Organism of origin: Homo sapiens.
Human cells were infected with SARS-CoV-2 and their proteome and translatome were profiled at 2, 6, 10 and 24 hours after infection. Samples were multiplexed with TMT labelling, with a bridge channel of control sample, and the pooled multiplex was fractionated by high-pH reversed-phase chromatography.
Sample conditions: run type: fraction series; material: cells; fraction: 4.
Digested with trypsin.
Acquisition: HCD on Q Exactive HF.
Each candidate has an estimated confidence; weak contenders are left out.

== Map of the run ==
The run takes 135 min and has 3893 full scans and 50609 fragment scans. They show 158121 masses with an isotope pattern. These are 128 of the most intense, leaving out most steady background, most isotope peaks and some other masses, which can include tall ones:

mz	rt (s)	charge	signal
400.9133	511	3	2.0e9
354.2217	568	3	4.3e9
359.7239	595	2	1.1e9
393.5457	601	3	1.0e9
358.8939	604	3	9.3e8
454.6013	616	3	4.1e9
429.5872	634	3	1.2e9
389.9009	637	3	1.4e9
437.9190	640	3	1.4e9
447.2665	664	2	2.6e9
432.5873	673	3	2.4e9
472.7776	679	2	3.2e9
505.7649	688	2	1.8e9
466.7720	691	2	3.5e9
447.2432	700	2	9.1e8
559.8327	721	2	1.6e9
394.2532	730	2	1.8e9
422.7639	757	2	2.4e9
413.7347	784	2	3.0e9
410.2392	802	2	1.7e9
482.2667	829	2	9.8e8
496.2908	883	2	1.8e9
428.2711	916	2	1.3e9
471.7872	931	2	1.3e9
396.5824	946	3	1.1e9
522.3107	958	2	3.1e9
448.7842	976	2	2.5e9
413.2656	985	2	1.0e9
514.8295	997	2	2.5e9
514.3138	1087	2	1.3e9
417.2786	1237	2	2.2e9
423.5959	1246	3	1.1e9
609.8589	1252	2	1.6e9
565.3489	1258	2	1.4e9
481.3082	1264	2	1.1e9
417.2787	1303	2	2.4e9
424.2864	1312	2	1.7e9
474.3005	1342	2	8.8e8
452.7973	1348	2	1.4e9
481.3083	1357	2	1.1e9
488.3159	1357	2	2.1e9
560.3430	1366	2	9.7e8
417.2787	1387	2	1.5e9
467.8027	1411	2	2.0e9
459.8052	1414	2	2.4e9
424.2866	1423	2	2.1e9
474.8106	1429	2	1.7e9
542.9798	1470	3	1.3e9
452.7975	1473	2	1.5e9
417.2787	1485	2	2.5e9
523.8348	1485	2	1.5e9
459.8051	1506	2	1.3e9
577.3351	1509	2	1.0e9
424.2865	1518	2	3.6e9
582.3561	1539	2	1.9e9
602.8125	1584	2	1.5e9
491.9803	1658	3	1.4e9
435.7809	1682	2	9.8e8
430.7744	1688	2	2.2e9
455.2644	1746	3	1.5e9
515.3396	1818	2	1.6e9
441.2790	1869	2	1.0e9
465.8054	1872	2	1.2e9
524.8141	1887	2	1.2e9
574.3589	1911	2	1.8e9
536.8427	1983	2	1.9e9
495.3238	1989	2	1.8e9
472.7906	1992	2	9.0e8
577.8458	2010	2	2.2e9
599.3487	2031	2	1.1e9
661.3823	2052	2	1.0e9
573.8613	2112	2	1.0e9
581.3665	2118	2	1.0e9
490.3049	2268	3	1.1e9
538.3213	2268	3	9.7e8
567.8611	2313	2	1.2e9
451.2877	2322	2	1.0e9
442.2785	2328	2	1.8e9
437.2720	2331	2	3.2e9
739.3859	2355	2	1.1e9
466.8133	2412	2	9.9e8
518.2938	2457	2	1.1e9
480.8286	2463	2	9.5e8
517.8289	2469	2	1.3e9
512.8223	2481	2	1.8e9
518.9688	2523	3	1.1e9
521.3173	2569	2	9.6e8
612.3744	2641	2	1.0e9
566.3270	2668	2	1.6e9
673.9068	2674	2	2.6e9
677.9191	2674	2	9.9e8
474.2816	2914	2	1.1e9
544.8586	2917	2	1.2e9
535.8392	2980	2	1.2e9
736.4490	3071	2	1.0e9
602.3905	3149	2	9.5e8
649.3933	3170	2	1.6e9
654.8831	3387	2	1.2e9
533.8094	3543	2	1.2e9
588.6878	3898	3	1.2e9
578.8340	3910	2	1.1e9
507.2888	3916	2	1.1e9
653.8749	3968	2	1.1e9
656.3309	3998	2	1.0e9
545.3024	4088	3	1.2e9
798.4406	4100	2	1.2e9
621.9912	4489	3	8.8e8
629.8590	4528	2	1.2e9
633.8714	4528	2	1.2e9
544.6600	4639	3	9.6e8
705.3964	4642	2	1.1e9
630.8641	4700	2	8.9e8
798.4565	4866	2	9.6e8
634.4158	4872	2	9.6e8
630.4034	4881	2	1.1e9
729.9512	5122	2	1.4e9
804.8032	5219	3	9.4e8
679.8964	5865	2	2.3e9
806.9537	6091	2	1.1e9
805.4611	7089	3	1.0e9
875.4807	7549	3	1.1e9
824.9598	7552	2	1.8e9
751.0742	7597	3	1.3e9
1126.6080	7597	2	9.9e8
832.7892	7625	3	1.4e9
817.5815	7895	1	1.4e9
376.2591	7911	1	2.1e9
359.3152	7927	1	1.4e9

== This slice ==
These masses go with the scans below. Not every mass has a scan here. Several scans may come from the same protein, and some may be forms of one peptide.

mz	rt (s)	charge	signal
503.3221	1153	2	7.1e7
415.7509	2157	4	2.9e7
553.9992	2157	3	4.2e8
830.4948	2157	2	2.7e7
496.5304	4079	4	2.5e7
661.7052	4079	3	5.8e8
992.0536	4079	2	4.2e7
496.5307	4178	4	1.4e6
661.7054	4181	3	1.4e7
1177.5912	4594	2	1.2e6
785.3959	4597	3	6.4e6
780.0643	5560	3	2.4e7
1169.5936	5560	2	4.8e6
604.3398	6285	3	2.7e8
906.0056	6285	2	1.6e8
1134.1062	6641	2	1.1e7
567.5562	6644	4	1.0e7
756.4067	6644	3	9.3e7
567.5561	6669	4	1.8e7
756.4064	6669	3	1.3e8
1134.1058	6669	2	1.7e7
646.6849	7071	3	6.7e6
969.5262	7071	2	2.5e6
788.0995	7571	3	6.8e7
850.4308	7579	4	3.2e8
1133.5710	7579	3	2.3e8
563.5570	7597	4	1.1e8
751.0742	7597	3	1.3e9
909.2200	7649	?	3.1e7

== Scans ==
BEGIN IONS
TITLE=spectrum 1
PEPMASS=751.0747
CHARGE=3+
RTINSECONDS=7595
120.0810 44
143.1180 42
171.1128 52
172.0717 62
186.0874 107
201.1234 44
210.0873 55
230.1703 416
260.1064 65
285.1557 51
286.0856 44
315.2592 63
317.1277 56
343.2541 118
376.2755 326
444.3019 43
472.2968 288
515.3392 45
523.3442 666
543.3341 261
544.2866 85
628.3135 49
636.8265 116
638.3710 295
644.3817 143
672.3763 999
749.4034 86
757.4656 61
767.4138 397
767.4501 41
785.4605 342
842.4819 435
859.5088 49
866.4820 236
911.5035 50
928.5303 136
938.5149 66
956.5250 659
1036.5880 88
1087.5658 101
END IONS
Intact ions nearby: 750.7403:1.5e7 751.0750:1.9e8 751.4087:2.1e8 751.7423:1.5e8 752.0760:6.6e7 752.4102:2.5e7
Peptide: [TMT6plex]-LEAELGNMQGLVEDFK[TMT6plex]
Confidence in the match: near certain
Fragment matches:
ion	m/z
immonium F	120.0810
int. LG-28	143.1180
int. LG	171.1128
int. GN	172.0717
int. QG	186.0874
tag ion	230.1703
int. MQ	260.1064
int. LGN	285.1557
a1	315.2592
int. MQG	317.1277
b1	343.2541
y1	376.2755
a2	444.3019
b2	472.2968
a3	515.3392
y2	523.3442
b3	543.3341
y3	638.3710
a4	644.3817
b4	672.3763
y4-18	749.4034
a5	757.4656
y4	767.4138
b5-18	767.4501
b5	785.4605
b6	842.4819
y5	866.4820
a7	928.5303
b7-18	938.5149
b7	956.5250
y7	1036.5880
b8	1087.5658

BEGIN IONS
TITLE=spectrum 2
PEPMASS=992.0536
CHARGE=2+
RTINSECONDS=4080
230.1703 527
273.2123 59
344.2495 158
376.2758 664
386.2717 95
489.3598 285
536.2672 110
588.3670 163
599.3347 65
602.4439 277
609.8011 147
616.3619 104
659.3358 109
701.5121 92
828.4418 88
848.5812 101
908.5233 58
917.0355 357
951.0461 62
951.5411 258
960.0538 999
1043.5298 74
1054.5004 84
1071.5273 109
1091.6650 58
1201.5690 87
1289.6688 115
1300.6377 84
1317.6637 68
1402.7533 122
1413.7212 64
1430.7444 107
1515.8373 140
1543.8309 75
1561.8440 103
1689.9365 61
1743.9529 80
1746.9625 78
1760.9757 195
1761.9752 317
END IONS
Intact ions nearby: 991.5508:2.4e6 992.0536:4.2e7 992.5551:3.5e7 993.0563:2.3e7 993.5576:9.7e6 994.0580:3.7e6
Peptide: [TMT6plex]-RTEM[Oxidation]ENEFVLIK[TMT6plex]
Confidence in the match: near certain
Fragment matches:
ion	m/z
tag ion	230.1703
y1	376.2758
b1	386.2717
y2	489.3598
a3	588.3670
b3-17	599.3347
y3	602.4439
b3	616.3619
y4	701.5121
b5-64	828.4418
y5	848.5812
prec-64^2	960.0538
b7-64	1071.5273
y7	1091.6650
b9-64	1317.6637
b10-64	1430.7444
b11-64	1543.8309

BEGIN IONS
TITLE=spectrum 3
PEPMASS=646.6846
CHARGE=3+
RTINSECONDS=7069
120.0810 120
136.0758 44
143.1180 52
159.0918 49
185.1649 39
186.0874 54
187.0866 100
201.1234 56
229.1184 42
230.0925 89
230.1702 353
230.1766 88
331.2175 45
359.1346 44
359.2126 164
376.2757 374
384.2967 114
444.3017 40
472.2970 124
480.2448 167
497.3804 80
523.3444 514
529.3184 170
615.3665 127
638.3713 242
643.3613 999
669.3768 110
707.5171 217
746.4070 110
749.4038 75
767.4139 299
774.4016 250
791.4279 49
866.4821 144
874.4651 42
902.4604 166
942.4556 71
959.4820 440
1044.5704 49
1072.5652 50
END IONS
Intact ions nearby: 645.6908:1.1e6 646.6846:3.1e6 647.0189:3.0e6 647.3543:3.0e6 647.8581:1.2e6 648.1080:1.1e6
Compared with scan 1, this peptide measures about 313.17 Da lighter. Recurring here: scan 1's y1, y2, y3, y4 and y5. Moved by the same mass: scan 1's b4 to 359.2126 (b1 here), b5 to 472.2970 (b2 here), b6 to 529.3184 (b3 here), b7 to 643.3613 (b4 here), b8 to 774.4016 (b5 here).
Peptide: [TMT6plex]-ELGNMQGLVEDFK[TMT6plex]
Confidence in the match: near certain
Fragment matches:
ion	m/z
immonium F	120.0810
int. QG	186.0874
int. VE-28	201.1234
int. VE	229.1184
tag ion	230.1702
a1	331.2175
b1	359.2126
y1	376.2757
a2	444.3017
b2	472.2970
y2	523.3444
b3	529.3184
a4	615.3665
y3	638.3713
b4	643.3613
a5	746.4070
y4-18	749.4038
y4	767.4139
b5	774.4016
y5	866.4821
a6	874.4651
b6	902.4604
b7-17	942.4556
b7	959.4820
a8	1044.5704
b8	1072.5652

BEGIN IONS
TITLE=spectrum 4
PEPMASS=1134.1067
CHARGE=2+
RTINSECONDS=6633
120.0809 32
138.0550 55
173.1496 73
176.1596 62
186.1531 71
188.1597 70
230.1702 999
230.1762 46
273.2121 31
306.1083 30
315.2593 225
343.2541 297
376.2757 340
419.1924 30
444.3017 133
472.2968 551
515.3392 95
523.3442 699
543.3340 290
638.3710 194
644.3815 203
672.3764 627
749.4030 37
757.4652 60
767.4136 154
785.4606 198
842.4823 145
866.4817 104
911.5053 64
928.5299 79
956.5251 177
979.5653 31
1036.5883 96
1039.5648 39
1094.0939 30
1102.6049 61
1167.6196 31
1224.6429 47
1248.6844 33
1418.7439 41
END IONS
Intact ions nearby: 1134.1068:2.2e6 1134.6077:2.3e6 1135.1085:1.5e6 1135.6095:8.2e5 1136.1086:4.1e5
Compared with scan 1, this peptide measures about 16.00 Da heavier. Shared peaks include that scan's b6, b7, y1, y2, y3, y4, y5 and y7.
Peptide: [TMT6plex]-LEAELGNM[Oxidation]QGLVEDFK[TMT6plex]
Confidence in the match: near certain
Fragment matches:
ion	m/z
immonium F	120.0809
tag ion	230.1702
a1	315.2593
b1	343.2541
y1	376.2757
a2	444.3017
b2	472.2968
a3	515.3392
y2	523.3442
b3	543.3340
y3	638.3710
a4	644.3815
b4	672.3764
y4-18	749.4030
a5	757.4652
y4	767.4136
b5	785.4606
b6	842.4823
y5	866.4817
a7	928.5299
b7	956.5251
y6	979.5653
y7	1036.5883
b8-64	1039.5648
b9-64	1167.6196
b10-64	1224.6429
y11-64	1418.7439

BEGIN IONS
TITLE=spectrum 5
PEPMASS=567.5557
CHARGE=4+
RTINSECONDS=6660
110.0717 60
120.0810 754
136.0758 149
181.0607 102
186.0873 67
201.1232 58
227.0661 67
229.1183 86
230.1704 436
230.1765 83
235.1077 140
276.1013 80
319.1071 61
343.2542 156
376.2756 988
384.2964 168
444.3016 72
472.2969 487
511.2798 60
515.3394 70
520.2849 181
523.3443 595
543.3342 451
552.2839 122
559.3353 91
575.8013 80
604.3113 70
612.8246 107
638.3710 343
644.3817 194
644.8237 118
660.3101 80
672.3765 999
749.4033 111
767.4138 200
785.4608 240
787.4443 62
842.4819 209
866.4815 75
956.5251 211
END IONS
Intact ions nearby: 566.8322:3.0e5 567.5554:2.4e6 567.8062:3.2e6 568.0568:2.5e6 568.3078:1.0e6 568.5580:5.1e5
Same neutral mass as scan 4, at another charge and at about the same time. The peaks in common include scan 4's b5, b6, b7, y1, y2, y3, y4 and y5.
Peptide: [TMT6plex]-LEAELGNM[Oxidation]QGLVEDFK[TMT6plex]
Confidence in the match: near certain
Fragment matches:
ion	m/z
immonium F	120.0810
int. QG	186.0873
int. VE-28	201.1232
int. VE	229.1183
tag ion	230.1704
int. M[Oxidation]Q	276.1013
int. GNM[Oxidation]	319.1071
b1	343.2542
y1	376.2756
a2	444.3016
b2	472.2969
a3	515.3394
y2	523.3443
b3	543.3342
y3	638.3710
a4	644.3817
b4	672.3765
y4-18	749.4033
y4	767.4138
b5	785.4608
b6	842.4819
y5	866.4815
b7	956.5251

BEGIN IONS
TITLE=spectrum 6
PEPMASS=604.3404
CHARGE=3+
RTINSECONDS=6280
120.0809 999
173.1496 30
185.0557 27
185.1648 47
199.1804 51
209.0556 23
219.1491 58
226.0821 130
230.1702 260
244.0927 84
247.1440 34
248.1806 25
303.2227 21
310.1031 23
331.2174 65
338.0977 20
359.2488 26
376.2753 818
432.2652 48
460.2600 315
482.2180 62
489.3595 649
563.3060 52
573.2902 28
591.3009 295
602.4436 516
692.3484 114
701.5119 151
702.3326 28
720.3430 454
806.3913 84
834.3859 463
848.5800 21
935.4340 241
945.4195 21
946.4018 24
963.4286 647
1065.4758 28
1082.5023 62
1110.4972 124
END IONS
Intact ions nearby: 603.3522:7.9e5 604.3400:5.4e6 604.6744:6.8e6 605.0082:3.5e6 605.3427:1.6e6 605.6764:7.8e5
Compared with scan 2, the neutral mass is about 172.09 Da lighter. Recurring here: scan 2's y1, y2, y3, y4 and y5.
Peptide: [TMT6plex]-TEMENEFVLIK[TMT6plex]
Confidence in the match: near certain
Fragment matches:
ion	m/z
immonium F	120.0809
int. FV-28	219.1491
int. EN-18	226.0821
tag ion	230.1702
int. EN	244.0927
int. FV	247.1440
a1	303.2227
b1	331.2174
y1-17	359.2488
y1	376.2753
a2	432.2652
b2	460.2600
y2	489.3595
a3	563.3060
b3-18	573.2902
b3	591.3009
y3	602.4436
a4	692.3484
y4	701.5119
b4-18	702.3326
b4	720.3430
a5	806.3913
b5	834.3859
y5	848.5800
a6	935.4340
b6-18	945.4195
b6-17	946.4018
b6	963.4286
a7	1082.5023
b7	1110.4972

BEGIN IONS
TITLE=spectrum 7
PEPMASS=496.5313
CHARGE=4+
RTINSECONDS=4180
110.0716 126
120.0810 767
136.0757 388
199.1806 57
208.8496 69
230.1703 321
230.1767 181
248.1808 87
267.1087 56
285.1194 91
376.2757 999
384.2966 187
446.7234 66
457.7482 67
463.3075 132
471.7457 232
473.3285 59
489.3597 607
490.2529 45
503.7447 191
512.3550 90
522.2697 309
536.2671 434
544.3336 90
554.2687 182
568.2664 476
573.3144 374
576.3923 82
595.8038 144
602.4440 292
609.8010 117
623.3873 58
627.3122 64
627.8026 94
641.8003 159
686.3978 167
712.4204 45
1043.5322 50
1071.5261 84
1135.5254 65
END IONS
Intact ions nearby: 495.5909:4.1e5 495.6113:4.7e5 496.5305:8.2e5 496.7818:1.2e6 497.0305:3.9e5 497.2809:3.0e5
The same neutral mass as scan 2, in a different charge state, but 2 min later. Shared peaks include that scan's y1, y2 and y3.
Peptide: [TMT6plex]-RTEM[Oxidation]ENEFVLIK[TMT6plex]
Confidence in the match: near certain
Fragment matches:
ion	m/z
immonium F	120.0810
tag ion	230.1703
y1	376.2757
b5^2	446.7234
y2	489.3597
b6^2	503.7447
b7^2	568.2664
y3	602.4440
b8^2	641.8003
b7-64	1071.5261
b7	1135.5254

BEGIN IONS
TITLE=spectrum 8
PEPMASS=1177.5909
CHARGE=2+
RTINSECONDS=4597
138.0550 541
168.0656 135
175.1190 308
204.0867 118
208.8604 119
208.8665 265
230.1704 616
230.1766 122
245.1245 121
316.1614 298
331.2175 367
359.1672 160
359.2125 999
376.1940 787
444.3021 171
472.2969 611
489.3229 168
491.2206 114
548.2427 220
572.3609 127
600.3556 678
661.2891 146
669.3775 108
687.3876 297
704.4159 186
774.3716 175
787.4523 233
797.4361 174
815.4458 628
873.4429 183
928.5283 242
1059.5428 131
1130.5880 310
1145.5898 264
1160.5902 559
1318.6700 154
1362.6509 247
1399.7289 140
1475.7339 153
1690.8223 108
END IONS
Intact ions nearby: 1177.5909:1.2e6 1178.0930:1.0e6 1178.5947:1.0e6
Peptide: [TMT6plex]-ELQSQISDTSVVLSM[Oxidation]DNSR
Confidence in the match: near certain
Fragment matches:
ion	m/z
y1	175.1190
tag ion	230.1704
y2-17	245.1245
a1	331.2175
y3-17	359.1672
b1	359.2125
y3	376.1940
a2	444.3021
b2	472.2969
y4	491.2206
a3	572.3609
b3	600.3556
y6-64	661.2891
b4-18	669.3775
b4	687.3876
y7-64	774.3716
a5	787.4523
b5-18	797.4361
b5	815.4458
y8-64	873.4429
b6	928.5283
y10-64	1059.5428
b8	1130.5880
prec-64^2	1145.5898
y11-64	1160.5902
b10	1318.6700
y13-64	1362.6509
b11-18	1399.7289
y14-64	1475.7339
y16-64	1690.8223

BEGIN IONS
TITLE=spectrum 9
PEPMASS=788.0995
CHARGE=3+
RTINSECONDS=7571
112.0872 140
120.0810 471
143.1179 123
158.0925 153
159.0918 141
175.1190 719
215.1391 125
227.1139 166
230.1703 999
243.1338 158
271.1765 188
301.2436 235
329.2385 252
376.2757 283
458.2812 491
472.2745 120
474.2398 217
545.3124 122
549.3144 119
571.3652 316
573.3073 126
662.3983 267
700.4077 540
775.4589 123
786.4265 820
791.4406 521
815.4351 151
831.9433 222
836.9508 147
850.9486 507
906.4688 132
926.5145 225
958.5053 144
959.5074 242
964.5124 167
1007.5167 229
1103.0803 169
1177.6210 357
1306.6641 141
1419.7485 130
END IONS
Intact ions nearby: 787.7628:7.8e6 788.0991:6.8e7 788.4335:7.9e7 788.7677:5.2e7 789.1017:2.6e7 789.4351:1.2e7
Peptide: [TMT6plex]-VELESRLEGLTDEINFLR
Confidence in the match: near certain
Fragment matches:
ion	m/z
immonium R-17	112.0872
immonium F	120.0810
y1-17	158.0925
y1	175.1190
int. LT	215.1391
tag ion	230.1703
int. EL	243.1338
y2-17	271.1765
a1	301.2436
b1	329.2385
b2	458.2812
b6^2	472.2745
y4	549.3144
b3	571.3652
y5	662.3983
b4	700.4077
b12^2	786.4265
y6	791.4406
y14^2	831.9433
b13^2	850.9486
y7	906.4688
b6-17	926.5145
b15^2	964.5124
y8	1007.5167
y10	1177.6210
y11	1306.6641
y12	1419.7485

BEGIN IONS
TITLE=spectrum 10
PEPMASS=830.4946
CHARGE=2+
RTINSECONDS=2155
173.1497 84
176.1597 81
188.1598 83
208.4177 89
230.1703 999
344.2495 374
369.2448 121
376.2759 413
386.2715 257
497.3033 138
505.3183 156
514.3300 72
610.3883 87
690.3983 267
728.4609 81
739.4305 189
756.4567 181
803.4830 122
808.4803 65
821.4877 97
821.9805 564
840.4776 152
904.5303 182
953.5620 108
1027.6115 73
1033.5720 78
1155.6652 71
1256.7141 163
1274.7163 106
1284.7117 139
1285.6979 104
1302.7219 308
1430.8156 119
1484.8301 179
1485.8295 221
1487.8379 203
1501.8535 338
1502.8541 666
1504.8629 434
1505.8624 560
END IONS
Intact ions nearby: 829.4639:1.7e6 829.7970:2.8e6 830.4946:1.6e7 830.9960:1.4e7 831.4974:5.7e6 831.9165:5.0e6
Peptide: [TMT6plex]-RQLETLGQEK[TMT6plex]
Confidence in the match: near certain
Fragment matches:
ion	m/z
tag ion	230.1703
y1	376.2759
b1	386.2715
b2-17	497.3033
y2	505.3183
b2	514.3300
b3-17	610.3883
y4	690.3983
a4	728.4609
b4-17	739.4305
b4	756.4567
y5	803.4830
prec-18^2	821.4877
prec-17^2	821.9805
b5-17	840.4776
y6	904.5303
b6-17	953.5620
b7	1027.6115
y7	1033.5720
b8	1155.6652
y9-18	1256.7141
y9	1274.7163
b9	1284.7117

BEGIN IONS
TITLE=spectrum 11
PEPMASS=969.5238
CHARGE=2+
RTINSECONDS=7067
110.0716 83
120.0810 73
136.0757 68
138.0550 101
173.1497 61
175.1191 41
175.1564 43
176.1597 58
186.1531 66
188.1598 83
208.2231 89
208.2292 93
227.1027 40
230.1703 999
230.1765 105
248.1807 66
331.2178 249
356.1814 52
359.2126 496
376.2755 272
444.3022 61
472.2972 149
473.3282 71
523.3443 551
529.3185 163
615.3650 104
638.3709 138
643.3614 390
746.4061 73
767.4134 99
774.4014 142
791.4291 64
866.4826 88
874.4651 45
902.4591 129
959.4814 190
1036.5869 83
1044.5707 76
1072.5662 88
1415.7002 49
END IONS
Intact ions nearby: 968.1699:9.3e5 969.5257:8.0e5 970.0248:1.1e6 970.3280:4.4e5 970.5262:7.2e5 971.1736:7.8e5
Same neutral mass as scan 3, at another charge and at about the same time. The peaks in common include scan 3's b6, b7, b8, y1, y2, y3, y4 and y5.
Peptide: [TMT6plex]-ELGNMQGLVEDFK[TMT6plex]
Confidence in the match: near certain
Fragment matches:
ion	m/z
immonium F	120.0810
tag ion	230.1703
a1	331.2178
b1	359.2126
y1	376.2755
a2	444.3022
b2	472.2972
y2	523.3443
b3	529.3185
a4	615.3650
y3	638.3709
b4	643.3614
a5	746.4061
y4	767.4134
b5	774.4014
y5	866.4826
a6	874.4651
b6	902.4591
b7	959.4814
y7	1036.5869
a8	1044.5707
b8	1072.5662
b11	1415.7002

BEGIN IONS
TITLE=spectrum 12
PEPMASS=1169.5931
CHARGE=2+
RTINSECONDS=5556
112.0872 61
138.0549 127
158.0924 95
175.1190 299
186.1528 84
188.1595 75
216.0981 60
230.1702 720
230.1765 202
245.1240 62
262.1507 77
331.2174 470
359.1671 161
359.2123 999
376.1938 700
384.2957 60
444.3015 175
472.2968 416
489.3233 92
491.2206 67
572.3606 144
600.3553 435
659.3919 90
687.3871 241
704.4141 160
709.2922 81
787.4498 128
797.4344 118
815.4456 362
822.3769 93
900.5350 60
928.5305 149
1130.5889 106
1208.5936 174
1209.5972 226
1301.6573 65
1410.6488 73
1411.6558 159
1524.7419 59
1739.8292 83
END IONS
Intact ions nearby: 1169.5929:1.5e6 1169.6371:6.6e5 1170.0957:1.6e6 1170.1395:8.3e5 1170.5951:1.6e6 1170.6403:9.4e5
Relative to scan 8, the neutral mass is about 16.00 Da lighter. The peaks in common include that scan's b3, b4, b5, b6, b8, y1, y3 and y4.
Peptide: [TMT6plex]-ELQSQISDTSVVLSMDNSR
Confidence in the match: near certain
Fragment matches:
ion	m/z
immonium R-17	112.0872
y1-17	158.0924
y1	175.1190
int. QS	216.0981
tag ion	230.1702
y2-17	245.1240
y2	262.1507
a1	331.2174
y3-17	359.1671
b1	359.2123
y3	376.1938
a2	444.3015
b2	472.2968
y4	491.2206
a3	572.3606
b3	600.3553
a4	659.3919
b4	687.3871
y6	709.2922
a5	787.4498
b5-18	797.4344
b5	815.4456
y7	822.3769
a6	900.5350
b6	928.5305
b8	1130.5889
y11	1208.5936
y11 iso1	1209.5972
y13	1410.6488

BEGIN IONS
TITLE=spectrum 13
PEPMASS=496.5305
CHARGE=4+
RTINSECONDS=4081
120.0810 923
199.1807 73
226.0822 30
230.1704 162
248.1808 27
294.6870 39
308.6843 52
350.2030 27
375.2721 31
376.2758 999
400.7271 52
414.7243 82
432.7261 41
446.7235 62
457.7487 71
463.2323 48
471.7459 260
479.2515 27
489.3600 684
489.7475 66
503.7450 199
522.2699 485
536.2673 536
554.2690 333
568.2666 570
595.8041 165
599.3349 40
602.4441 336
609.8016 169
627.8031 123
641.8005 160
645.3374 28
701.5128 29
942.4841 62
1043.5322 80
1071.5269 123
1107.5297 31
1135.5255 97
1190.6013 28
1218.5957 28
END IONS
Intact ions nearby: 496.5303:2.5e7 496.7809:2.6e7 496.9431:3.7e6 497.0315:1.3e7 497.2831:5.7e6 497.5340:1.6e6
Same neutral mass as scan 2, at another charge and at about the same time. Shared peaks include scan 2's y1, y2, y3 and y4.
Peptide: [TMT6plex]-RTEM[Oxidation]ENEFVLIK[TMT6plex]
Confidence in the match: near certain
Fragment matches:
ion	m/z
immonium F	120.0810
tag ion	230.1704
b3^2	308.6843
y1	376.2758
b5^2	446.7235
y2	489.3600
b6^2	503.7450
b7^2	568.2666
b3-17	599.3349
y3	602.4441
b8^2	641.8005
y4	701.5128
b6-64	942.4841
b7-64	1071.5269
a7	1107.5297
b7	1135.5255
b8-64	1218.5957

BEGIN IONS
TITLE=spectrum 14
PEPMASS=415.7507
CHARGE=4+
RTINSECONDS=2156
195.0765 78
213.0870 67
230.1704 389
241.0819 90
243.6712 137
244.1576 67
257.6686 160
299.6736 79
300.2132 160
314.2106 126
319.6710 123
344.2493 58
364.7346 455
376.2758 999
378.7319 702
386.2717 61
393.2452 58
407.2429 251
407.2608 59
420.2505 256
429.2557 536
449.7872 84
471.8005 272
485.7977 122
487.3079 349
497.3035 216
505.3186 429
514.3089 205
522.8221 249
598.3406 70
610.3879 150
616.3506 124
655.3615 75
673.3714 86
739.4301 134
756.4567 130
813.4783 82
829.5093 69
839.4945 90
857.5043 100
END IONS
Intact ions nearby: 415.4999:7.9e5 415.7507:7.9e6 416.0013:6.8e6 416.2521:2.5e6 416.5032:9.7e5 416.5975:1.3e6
Same neutral mass as scan 10, in a different charge state and at about the same time. The peaks in common include that scan's b1, b4, y1 and y2.
Peptide: [TMT6plex]-RQLETLGQEK[TMT6plex]
Confidence in the match: near certain
Fragment matches:
ion	m/z
tag ion	230.1704
y2-18^2	244.1576
b2^2	257.6686
b3^2	314.2106
y1	376.2758
b4^2	378.7319
b1	386.2717
b5-18^2	420.2505
b5^2	429.2557
b6^2	485.7977
y2-18	487.3079
b2-17	497.3035
y2	505.3186
b7^2	514.3089
b3-17	610.3879
y3-17	616.3506
y4-17	673.3714
b4-17	739.4301
b4	756.4567
a5	829.5093
b5-18	839.4945
b5	857.5043

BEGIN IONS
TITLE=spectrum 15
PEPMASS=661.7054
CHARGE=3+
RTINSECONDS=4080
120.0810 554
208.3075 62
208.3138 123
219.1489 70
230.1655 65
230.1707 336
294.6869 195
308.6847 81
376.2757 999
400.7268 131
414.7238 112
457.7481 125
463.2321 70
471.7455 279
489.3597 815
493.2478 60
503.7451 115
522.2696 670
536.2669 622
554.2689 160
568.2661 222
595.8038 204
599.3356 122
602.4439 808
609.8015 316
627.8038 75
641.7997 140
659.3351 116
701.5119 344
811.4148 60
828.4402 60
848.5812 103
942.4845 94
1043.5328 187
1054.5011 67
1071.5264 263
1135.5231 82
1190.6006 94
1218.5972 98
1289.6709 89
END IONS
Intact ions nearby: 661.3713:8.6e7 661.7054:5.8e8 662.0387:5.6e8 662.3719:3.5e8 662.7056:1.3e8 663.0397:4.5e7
Same neutral mass as scan 13, in a different charge state and at about the same time. Recurring here: that scan's b6^2, b7, b7^2, b8^2, y1, y2, y3 and y4.
Peptide: [TMT6plex]-RTEM[Oxidation]ENEFVLIK[TMT6plex]
Confidence in the match: near certain
Fragment matches:
ion	m/z
immonium F	120.0810
tag ion	230.1707
b3^2	308.6847
y1	376.2757
y2	489.3597
b6^2	503.7451
b7^2	568.2661
b3-17	599.3356
y3	602.4439
b8^2	641.7997
y4	701.5119
b5-64	828.4402
y5	848.5812
b6-64	942.4845
b7-64	1071.5264
b7	1135.5231
b8-64	1218.5972

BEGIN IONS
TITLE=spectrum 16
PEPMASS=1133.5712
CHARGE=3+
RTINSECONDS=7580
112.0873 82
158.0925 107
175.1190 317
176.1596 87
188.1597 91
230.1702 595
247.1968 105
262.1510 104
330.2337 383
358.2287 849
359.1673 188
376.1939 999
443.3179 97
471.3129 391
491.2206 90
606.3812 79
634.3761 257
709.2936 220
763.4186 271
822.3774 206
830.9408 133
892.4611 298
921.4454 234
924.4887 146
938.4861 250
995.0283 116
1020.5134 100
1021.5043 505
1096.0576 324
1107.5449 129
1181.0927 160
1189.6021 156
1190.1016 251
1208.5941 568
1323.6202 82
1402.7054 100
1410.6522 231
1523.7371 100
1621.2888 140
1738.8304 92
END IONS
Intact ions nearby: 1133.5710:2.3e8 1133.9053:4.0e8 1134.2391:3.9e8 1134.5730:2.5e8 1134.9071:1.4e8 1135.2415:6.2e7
Compared with scan 12, the neutral mass is about 1060.52 Da heavier. Recurring here: that scan's y1, y2, y3, y4, y6, y7, y11 and y13.
Peptide: [TMT6plex]-QLYEEEIRELQSQISDTSVVLSMDNSR
Confidence in the match: near certain
Fragment matches:
ion	m/z
immonium R-17	112.0873
y1-17	158.0925
y1	175.1190
tag ion	230.1702
y2	262.1510
a1	330.2337
b1	358.2287
y3-17	359.1673
y3	376.1939
a2	443.3179
b2	471.3129
y4	491.2206
a3	606.3812
b3	634.3761
y6	709.2936
b4	763.4186
y7	822.3774
b11^2	830.9408
b5	892.4611
y8	921.4454
b13^2	938.4861
b14^2	995.0283
y9	1020.5134
b6	1021.5043
b16^2	1096.0576
y10	1107.5449
b18-18^2	1181.0927
y21^2	1189.6021
b18^2	1190.1016
y11	1208.5941
y12	1323.6202
b9-17	1402.7054
y13	1410.6522
y14	1523.7371
y16	1738.8304

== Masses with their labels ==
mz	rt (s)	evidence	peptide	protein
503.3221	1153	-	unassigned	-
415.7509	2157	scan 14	[TMT6plex]-RQLETLGQEK[TMT6plex]	KRT8 (or a close relative)
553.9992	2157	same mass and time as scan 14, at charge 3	[TMT6plex]-RQLETLGQEK[TMT6plex]	KRT8 (or a close relative)
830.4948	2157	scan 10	[TMT6plex]-RQLETLGQEK[TMT6plex]	KRT8 (or a close relative)
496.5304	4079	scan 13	[TMT6plex]-RTEM[Oxidation]ENEFVLIK[TMT6plex]	KRT8 (or a close relative)
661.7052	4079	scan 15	[TMT6plex]-RTEM[Oxidation]ENEFVLIK[TMT6plex]	KRT8 (or a close relative)
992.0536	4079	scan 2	[TMT6plex]-RTEM[Oxidation]ENEFVLIK[TMT6plex]	KRT8 (or a close relative)
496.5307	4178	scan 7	[TMT6plex]-RTEM[Oxidation]ENEFVLIK[TMT6plex]	KRT8 (or a close relative)
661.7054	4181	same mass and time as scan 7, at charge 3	[TMT6plex]-RTEM[Oxidation]ENEFVLIK[TMT6plex]	KRT8 (or a close relative)
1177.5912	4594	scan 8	[TMT6plex]-ELQSQISDTSVVLSM[Oxidation]DNSR	KRT8 (or a close relative)
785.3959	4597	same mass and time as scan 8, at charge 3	[TMT6plex]-ELQSQISDTSVVLSM[Oxidation]DNSR	KRT8 (or a close relative)
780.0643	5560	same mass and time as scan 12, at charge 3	[TMT6plex]-ELQSQISDTSVVLSMDNSR	KRT8 (or a close relative)
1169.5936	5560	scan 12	[TMT6plex]-ELQSQISDTSVVLSMDNSR	KRT8 (or a close relative)
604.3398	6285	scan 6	[TMT6plex]-TEMENEFVLIK[TMT6plex]	KRT8 (or a close relative)
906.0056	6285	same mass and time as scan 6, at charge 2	[TMT6plex]-TEMENEFVLIK[TMT6plex]	KRT8 (or a close relative)
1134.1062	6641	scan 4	[TMT6plex]-LEAELGNM[Oxidation]QGLVEDFK[TMT6plex]	KRT8 (or a close relative)
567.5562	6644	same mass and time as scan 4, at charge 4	[TMT6plex]-LEAELGNM[Oxidation]QGLVEDFK[TMT6plex]	KRT8 (or a close relative)
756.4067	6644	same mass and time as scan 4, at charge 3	[TMT6plex]-LEAELGNM[Oxidation]QGLVEDFK[TMT6plex]	KRT8 (or a close relative)
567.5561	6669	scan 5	[TMT6plex]-LEAELGNM[Oxidation]QGLVEDFK[TMT6plex]	KRT8 (or a close relative)
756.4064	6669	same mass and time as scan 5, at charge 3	[TMT6plex]-LEAELGNM[Oxidation]QGLVEDFK[TMT6plex]	KRT8 (or a close relative)
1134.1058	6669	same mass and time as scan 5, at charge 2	[TMT6plex]-LEAELGNM[Oxidation]QGLVEDFK[TMT6plex]	KRT8 (or a close relative)
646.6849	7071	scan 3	[TMT6plex]-ELGNMQGLVEDFK[TMT6plex]	KRT8 (or a close relative)
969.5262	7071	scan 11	[TMT6plex]-ELGNMQGLVEDFK[TMT6plex]	KRT8 (or a close relative)
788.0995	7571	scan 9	[TMT6plex]-VELESRLEGLTDEINFLR	KRT8 (or a close relative)
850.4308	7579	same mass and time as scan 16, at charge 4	[TMT6plex]-QLYEEEIRELQSQISDTSVVLSMDNSR	KRT8 (or a close relative)
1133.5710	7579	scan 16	[TMT6plex]-QLYEEEIRELQSQISDTSVVLSMDNSR	KRT8 (or a close relative)
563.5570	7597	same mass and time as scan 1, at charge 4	[TMT6plex]-LEAELGNMQGLVEDFK[TMT6plex]	KRT8 (or a close relative)
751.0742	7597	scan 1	[TMT6plex]-LEAELGNMQGLVEDFK[TMT6plex]	KRT8 (or a close relative)
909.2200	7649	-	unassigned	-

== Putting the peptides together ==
- Scans 1, 2, 3, 4, 5, 6, 7, 8, 9, 10, 11, 12, 13, 14, 15 and 16: 8 peptides of Keratin, type II cytoskeletal 8 (KRT8, P05787). These scans cover residues 149-158, 161-176, 186-197 and 208-252 of its 483 residues. 1 of the peptides could also come from a close relative.